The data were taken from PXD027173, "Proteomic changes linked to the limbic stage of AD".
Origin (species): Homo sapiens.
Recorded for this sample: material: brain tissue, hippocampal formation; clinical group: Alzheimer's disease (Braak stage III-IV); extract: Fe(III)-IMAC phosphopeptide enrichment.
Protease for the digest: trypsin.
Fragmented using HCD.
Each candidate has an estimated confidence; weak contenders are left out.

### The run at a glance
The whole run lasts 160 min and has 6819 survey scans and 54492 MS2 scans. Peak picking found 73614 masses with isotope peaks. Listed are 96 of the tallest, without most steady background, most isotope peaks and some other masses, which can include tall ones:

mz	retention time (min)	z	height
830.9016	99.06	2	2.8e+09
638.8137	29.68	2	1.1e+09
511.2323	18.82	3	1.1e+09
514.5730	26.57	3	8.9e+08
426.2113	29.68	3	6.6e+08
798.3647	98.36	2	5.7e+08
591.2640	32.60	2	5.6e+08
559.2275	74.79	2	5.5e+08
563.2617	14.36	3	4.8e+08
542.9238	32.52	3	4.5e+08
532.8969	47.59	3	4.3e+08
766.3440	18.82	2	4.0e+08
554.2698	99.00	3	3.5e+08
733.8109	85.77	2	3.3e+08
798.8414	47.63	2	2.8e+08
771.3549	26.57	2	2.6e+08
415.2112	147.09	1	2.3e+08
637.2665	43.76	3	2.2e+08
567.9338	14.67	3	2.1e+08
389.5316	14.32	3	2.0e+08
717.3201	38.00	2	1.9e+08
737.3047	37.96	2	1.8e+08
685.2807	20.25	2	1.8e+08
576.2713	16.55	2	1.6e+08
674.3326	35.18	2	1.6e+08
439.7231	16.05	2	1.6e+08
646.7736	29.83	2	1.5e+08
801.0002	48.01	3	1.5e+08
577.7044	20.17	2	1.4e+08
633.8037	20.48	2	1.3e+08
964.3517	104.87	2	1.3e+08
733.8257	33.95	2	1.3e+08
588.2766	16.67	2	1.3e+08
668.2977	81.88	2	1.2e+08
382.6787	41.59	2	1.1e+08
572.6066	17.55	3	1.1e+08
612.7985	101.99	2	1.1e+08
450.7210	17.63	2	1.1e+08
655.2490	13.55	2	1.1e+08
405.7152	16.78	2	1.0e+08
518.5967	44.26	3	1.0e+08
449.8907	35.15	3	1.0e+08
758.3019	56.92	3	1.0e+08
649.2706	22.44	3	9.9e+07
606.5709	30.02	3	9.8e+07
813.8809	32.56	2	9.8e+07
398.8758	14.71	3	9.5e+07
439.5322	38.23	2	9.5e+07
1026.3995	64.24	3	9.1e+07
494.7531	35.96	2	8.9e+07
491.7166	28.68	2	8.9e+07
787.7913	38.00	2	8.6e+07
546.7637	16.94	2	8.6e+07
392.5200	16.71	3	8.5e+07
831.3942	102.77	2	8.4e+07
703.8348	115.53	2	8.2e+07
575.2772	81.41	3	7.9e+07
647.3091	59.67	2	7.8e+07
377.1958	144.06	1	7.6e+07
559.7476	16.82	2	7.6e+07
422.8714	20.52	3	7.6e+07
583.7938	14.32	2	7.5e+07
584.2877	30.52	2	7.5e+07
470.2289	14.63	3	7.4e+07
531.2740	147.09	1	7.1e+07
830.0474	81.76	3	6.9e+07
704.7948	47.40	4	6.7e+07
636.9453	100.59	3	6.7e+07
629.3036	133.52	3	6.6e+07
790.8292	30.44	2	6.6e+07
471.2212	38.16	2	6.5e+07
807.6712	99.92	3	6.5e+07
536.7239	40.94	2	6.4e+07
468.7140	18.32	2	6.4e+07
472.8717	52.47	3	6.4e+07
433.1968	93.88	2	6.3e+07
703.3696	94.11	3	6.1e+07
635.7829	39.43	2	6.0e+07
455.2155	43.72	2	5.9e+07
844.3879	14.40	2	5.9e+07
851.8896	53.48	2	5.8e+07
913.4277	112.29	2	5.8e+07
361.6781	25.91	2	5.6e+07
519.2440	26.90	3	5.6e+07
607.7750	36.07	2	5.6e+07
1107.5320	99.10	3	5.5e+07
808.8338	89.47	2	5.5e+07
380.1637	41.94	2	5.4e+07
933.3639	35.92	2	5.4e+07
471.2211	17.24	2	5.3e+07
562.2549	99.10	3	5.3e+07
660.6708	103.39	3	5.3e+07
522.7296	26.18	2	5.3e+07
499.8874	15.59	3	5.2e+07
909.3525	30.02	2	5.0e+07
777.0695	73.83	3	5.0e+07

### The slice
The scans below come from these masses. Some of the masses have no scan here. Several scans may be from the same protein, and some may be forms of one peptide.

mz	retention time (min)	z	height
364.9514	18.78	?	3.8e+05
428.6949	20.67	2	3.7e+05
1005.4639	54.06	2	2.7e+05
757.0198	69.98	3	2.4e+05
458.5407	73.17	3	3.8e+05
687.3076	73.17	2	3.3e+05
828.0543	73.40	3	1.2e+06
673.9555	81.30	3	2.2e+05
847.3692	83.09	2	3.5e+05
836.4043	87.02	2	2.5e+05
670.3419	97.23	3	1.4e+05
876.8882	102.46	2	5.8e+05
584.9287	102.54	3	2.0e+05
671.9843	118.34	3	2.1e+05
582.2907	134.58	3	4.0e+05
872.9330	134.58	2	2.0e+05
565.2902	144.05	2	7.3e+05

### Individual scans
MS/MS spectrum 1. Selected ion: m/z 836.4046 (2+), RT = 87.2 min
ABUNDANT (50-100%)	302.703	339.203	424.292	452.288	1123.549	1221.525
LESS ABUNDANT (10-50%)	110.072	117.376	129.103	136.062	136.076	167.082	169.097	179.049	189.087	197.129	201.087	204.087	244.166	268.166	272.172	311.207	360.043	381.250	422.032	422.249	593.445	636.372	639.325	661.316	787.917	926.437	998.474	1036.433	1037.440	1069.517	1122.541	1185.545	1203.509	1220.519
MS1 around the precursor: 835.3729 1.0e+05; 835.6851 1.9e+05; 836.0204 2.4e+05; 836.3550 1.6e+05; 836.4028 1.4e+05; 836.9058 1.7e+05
Sequence: APVALPSPPT(+79.97)PSDGGTK
Reliability: fairly high, 85%
Could also be: another sequence or form (very low, 15%)
From: 1-phosphatidylinositol 4,5-bisphosphate phosphodiesterase delta-3 (PLCD3, Q8N3E9)
Peak labels: b4 339.20 | b5 452.29 | a5 424.29 | y12 1220.52 | PVAL internal 381.25 | b3 268.17 | y1-H2O 129.10 | b2 169.10 | y12-H3PO4 1122.54 | y7 661.32 | a4 311.21 | y10 1036.43 | b7 636.37

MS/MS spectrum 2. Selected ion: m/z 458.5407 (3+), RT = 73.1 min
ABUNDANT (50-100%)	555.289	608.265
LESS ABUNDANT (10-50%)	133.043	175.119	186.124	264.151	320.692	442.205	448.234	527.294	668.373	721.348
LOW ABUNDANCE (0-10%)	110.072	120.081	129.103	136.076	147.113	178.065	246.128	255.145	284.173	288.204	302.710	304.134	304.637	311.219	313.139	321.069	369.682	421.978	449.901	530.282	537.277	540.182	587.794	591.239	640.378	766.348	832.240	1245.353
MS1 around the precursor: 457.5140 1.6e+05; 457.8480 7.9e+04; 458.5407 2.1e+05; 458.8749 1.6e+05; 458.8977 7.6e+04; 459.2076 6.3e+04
Sequence: TDRS(+79.97)ILC(+57.02)C(+57.02)LR
Reliability: high, 98%
Could also be: nothing close
From: Prostaglandin E synthase 3 (PTGES3, Q15185)
Peak labels: y4 608.27 | b5-H3PO4 555.29 | y3 448.23 | b6-H3PO4 668.37 | imm. C(cam) 133.04 | y1 175.12 | b4-H3PO4 442.21 | y5 721.35 | y2 288.20 | y4(2+) 304.64 | y9-H3PO4(2+) 587.79 | y8-H3PO4(2+) 530.28 | b6 766.35 | C(+57.02)C(+57.02) internal 321.07 | y4-NH3 591.24 | b4 540.18

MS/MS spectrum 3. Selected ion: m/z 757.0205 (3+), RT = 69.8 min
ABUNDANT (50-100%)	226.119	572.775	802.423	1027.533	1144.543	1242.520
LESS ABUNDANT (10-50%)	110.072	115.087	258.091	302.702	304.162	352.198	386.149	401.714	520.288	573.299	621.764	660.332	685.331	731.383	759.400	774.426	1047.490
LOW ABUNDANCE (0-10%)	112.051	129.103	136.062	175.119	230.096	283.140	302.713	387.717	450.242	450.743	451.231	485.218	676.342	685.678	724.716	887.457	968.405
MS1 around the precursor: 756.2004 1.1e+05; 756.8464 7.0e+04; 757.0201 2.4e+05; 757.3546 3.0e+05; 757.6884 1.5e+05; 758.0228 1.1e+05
Sequence: TLHPAPNAPQPC(+57.02)QVSS(+79.97)LSER
Reliability: medium, 65%
Could also be: TLHPAPNAPQPC(+57.02)QVSSLS(+79.97)ER (very low, 30%); TLHPAPNAPQPC(+57.02)QVS(+79.97)SLSER (very low, 5%)
The fragments leave the site open.
From: 1-phosphatidylinositol 4,5-bisphosphate phosphodiesterase delta-3 (PLCD3, Q8N3E9)
Peak labels for the leading candidate: b8 802.42 | y10-H3PO4 1144.54 | y10-H3PO4(2+) 572.78 | b10 1027.53 | PQ internal 226.12 | y10 1242.52 | y6-H3PO4 660.33 | y10(2+) 621.76 | b3 352.20 | QPC(+57.02) internal 386.15 | PC(+57.02) internal 258.09 | b5 520.29 | y7-H3PO4 759.40 | b7 731.38 | y2 304.16 | imm. H 110.07 | b8(2+) 401.71 | y9-H3PO4 1047.49 | y12-H3PO4(2+) 685.33 | y5-H3PO4 573.30 | a8 774.43 | y8-H3PO4 887.46 | y8-NH3 968.41 | y1 175.12 | PAPNA internal 451.23 | PC(+57.02)-CO internal 230.10 | APN internal 283.14 | PC(+57.02)QV internal 485.22 | b9(2+) 450.24

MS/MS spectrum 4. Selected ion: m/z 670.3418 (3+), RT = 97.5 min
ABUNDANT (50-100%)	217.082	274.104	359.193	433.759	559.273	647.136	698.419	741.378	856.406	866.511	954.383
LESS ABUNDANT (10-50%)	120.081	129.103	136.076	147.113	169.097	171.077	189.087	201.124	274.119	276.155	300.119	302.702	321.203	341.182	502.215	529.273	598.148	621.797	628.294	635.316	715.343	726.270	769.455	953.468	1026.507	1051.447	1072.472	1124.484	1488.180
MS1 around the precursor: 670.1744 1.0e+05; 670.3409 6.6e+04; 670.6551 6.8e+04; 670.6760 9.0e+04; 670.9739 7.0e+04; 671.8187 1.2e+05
Sequence: LTHVDS(+79.97)PLEAPAGPLGQVK
Reliability: medium, 80%
Could also be: LT(+79.97)HVDSPLEAPAGPLGQVK (very low, 10%)
The fragments leave the site open.
From: Extended synaptotagmin-1 (ESYT1, Q9BSJ8)
Peak labels for the leading candidate: y9 866.51 | y9(2+) 433.76 | y7 698.42 | y1 147.11 | y1-H2O 129.10 | y8 769.46 | b9 1072.47 | y6(2+) 321.20 | b6-H3PO4 635.32

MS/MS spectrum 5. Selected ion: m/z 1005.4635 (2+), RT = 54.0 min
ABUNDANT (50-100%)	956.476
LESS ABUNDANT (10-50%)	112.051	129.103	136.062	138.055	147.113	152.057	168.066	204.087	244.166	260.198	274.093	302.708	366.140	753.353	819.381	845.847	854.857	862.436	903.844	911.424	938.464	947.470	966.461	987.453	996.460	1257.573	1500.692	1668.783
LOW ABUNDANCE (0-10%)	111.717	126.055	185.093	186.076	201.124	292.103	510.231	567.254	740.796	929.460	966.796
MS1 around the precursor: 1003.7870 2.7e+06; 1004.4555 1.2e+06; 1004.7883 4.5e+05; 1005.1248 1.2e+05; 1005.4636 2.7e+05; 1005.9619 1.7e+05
Sequence: STPSHGSVSSLNSTGSLS(+79.97)PK
Reliability: low, 60%
Could also be: STPSHGSVSSLNSTGS(+79.97)LSPK (very low, 10%); STPSHGSVSSLNS(+79.97)TGSLSPK (very low, 5%); another sequence or form (very low, 25%)
The fragments leave the site open.
From: Epidermal growth factor receptor substrate 15-like 1 (EPS15L1, Q9UBC2), if the peptide is right
Peak labels for the leading candidate: prec-H3PO4(2+) 956.48 | y18(2+) 911.42 | y18-H3PO4(2+) 862.44 | y2 244.17 | prec-H2O(2+) 996.46 | y1-H2O 129.10 | b18-H3PO4 1668.78 | y12 1257.57 | y16(2+) 819.38 | y15 1500.69 | y1 147.11 | b8 753.35 | b5 510.23 | SL internal 201.12 | PS internal 185.09 | b6 567.25

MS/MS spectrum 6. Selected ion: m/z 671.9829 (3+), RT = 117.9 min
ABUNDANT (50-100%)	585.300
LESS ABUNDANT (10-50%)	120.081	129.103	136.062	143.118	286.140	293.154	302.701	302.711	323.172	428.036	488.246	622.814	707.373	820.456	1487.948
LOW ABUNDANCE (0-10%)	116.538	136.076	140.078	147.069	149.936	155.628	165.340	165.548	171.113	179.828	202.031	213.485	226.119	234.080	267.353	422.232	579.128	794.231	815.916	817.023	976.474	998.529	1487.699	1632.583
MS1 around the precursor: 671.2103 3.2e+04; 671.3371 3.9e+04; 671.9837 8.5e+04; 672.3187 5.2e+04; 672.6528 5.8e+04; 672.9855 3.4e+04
Sequence: GIDPPQVLS(+79.97)PDMVPPSER
Reliability: fairly high, 90%
Could also be: nothing close
From: Epidermal growth factor receptor substrate 15-like 1 (EPS15L1, Q9UBC2)
Peak labels: y5 585.30 | y5(2+) 293.15 | a2 143.12 | b8 820.46 | y4 488.25 | b3 286.14 | b7 707.37 | PPQ internal 323.17 | b2 171.11 | y15-H3PO4(2+) 815.92 | PQ internal 226.12

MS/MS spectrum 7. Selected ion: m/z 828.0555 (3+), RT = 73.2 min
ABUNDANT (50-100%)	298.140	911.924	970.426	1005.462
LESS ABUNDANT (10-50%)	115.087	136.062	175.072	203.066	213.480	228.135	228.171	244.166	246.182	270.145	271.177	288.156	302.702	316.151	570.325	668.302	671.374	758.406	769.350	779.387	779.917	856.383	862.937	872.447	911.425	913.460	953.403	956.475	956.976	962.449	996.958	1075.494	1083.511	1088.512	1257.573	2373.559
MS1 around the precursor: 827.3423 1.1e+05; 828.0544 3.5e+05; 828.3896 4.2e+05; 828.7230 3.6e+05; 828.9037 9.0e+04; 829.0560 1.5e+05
Sequence: DSLRSTPSHGSVSSLNSTGSLS(+79.97)PK with an M+1 precursor
Reliability: fairly high, 85%
Could also be: another sequence or form (very low, 15%)
From: Epidermal growth factor receptor substrate 15-like 1 (EPS15L1, Q9UBC2)
Peak labels: b3-H2O 298.14 | y9 970.43 | y20(2+) 1005.46 | y18(2+) isotope 911.92 | y6 668.30 | y8 856.38 | y18(2+) 911.43 | y20-H3PO4(2+) isotope 956.98 | y2 244.17 | y9-H3PO4 872.45 | y7 769.35 | b2 203.07 | b3 316.15 | y8-H3PO4 758.41 | y12 1257.57 | a2 175.07 | y10 1083.51 | y20-H3PO4(2+) 956.48 | y20-NH3(2+) 996.96 | y9-NH3 953.40 | y7-H3PO4 671.37 | LN internal 228.14 | y6-H3PO4 570.33 | a3 288.16

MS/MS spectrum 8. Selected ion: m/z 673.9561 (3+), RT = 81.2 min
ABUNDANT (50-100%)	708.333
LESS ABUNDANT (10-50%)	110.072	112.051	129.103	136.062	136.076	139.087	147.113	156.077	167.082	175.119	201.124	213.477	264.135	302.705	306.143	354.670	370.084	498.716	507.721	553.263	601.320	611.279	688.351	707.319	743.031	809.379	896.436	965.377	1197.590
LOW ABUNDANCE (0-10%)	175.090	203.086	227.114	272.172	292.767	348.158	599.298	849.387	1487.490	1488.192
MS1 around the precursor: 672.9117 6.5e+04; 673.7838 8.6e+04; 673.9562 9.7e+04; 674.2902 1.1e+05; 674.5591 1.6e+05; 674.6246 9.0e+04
Sequence: FHDTSS(+79.97)PLM(+15.99)VTPPSAEAH
Reliability: medium, 65%
Could also be: FHDTS(+79.97)SPLM(+15.99)VTPPSAEAH (very low, 15%); FHDT(+79.97)SSPLM(+15.99)VTPPSAEAH (very low, 5%)
The fragments leave the site open.
From: Epidermal growth factor receptor substrate 15-like 1 (EPS15L1, Q9UBC2)
Peak labels for the leading candidate: y7 708.33 | y6 611.28 | y7(2+) 354.67 | y8 809.38 | imm. H 110.07 | y1 156.08 | b9-H3PO4(2+) 507.72 | b8 965.38 | PPSAEA internal 553.26 | y6(2+) 306.14 | M(+15.99)VT internal 348.16 | y2 227.11

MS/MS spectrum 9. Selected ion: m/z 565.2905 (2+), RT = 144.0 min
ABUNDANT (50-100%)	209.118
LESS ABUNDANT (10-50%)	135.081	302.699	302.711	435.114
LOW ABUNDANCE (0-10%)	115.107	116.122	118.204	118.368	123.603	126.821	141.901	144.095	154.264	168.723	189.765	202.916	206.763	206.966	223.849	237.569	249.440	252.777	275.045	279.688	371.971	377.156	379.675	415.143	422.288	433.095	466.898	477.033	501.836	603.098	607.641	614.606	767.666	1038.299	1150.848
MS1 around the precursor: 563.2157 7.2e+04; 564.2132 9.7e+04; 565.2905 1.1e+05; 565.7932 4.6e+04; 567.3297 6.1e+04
Sequence: no peptide assigned

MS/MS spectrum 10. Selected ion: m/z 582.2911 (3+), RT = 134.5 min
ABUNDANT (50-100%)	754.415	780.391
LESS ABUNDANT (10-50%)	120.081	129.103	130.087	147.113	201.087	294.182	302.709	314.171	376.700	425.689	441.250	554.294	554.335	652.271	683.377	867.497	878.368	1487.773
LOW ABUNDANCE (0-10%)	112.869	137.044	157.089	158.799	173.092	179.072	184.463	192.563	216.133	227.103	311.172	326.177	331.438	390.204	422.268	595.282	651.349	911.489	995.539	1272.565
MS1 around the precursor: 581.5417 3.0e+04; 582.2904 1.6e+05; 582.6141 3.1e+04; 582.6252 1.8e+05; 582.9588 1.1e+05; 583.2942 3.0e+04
Sequence: AGS(+79.97)LKDPEIAELFFK
Reliability: high, 99%
Could also be: nothing close
From: Serine/threonine-protein kinase TAO1 (TAOK1, Q7L7X3)
Peak labels: y6 754.42 | b8-H3PO4 780.39 | b8 878.37 | y4 554.34 | y2 294.18 | y5 683.38 | imm. F 120.08 | y7 867.50 | AE internal 201.09 | y3 441.25 | y1-H2O 129.10 | b6 652.27 | y1 147.11 | b6-H3PO4 554.29 | y1-NH3 130.09 | EIA internal 314.17 | PE internal 227.10 | b7-H3PO4 651.35 | AE-CO internal 173.09 | b4-H3PO4 311.17 | b7-H3PO4(2+) 326.18 | ELF internal 390.20

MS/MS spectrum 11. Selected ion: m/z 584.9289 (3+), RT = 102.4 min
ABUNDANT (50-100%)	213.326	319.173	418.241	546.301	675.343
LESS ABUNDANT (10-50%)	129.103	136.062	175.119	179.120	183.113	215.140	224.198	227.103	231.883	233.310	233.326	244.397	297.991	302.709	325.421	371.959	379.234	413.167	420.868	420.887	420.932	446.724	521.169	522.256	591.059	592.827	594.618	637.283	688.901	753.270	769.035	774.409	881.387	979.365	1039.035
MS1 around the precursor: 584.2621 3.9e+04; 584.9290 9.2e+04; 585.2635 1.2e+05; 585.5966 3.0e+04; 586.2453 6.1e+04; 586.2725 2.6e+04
Sequence: ELS(+79.97)LDDPEVEQVSGR
Reliability: high, 99%
Could also be: nothing close
From: Alanyl-tRNA editing protein Aarsd1 (AARSD1, Q9BTE6)
Peak labels: y4 418.24 | y3 319.17 | y6 675.34 | y5 546.30 | PE internal 227.10 | y7 774.41 | y1 175.12 | b8 979.37 | a2 215.14 | b6 753.27 | b8-H3PO4 881.39

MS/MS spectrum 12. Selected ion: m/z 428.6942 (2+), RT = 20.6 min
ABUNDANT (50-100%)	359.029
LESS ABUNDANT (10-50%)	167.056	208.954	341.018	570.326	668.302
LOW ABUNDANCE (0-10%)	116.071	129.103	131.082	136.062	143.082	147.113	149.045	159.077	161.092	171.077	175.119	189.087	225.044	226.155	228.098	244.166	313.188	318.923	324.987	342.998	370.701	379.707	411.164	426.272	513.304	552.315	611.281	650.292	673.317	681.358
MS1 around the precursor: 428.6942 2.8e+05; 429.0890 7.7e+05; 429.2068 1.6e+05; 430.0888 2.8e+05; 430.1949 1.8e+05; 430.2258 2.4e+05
Sequence: STGSLS(+79.97)PK
Reliability: high, 99%
Could also be: nothing close
From: Epidermal growth factor receptor substrate 15-like 1 (EPS15L1, Q9UBC2)
Peak labels: y6-H3PO4 570.33 | y6 668.30 | a2 161.09 | b2 189.09 | y2 244.17 | y1-H2O 129.10 | y5-H3PO4 513.30 | y6-H2O 650.29 | b2-H2O 171.08 | y4-H3PO4 426.27 | b3-H2O 228.10 | y1 147.11 | y5 611.28 | y3-H3PO4 313.19 | prec-H3PO4(2+) 379.71 | y2-H2O 226.16 | y3 411.16

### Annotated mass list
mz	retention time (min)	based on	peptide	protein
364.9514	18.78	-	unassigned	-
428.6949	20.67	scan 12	STGSLS(+79.97)PK	EPS15L1
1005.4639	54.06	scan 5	STPSHGSVSSLNSTGSLS(+79.97)PK (uncertain)	EPS15L1, if the peptide is right
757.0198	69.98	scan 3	TLHPAPNAPQPC(+57.02)QVSS(+79.97)LSER (site uncertain)	PLCD3
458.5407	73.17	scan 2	TDRS(+79.97)ILC(+57.02)C(+57.02)LR	PTGES3
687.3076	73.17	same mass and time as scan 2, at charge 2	TDRS(+79.97)ILC(+57.02)C(+57.02)LR	PTGES3
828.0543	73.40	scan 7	DSLRSTPSHGSVSSLNSTGSLS(+79.97)PK with an M+1 precursor	EPS15L1
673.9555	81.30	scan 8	FHDTSS(+79.97)PLM(+15.99)VTPPSAEAH (site uncertain)	EPS15L1
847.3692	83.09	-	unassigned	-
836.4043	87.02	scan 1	APVALPSPPT(+79.97)PSDGGTK	PLCD3
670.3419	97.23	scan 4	LTHVDS(+79.97)PLEAPAGPLGQVK (site uncertain)	ESYT1
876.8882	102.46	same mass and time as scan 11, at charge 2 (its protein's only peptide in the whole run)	ELS(+79.97)LDDPEVEQVSGR	AARSD1 (rests on one peptide)
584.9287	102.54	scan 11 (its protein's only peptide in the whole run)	ELS(+79.97)LDDPEVEQVSGR	AARSD1 (rests on one peptide)
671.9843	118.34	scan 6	GIDPPQVLS(+79.97)PDMVPPSER	EPS15L1
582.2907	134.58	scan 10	AGS(+79.97)LKDPEIAELFFK	TAOK1
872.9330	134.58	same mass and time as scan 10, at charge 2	AGS(+79.97)LKDPEIAELFFK	TAOK1
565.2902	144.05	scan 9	unassigned	-

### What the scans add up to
- Scans 1 and 3: 2 peptides of 1-phosphatidylinositol 4,5-bisphosphate phosphodiesterase delta-3 (PLCD3, Q8N3E9). These scans cover residues 28-44 and 542-561 of its 789 residues.
- Scans 6, 7, 8 and 12: 4 peptides of Epidermal growth factor receptor substrate 15-like 1 (EPS15L1, Q9UBC2). These scans cover residues 103-120, 234-257 and 347-364 of its 864 residues. Scan 5 may belong here too.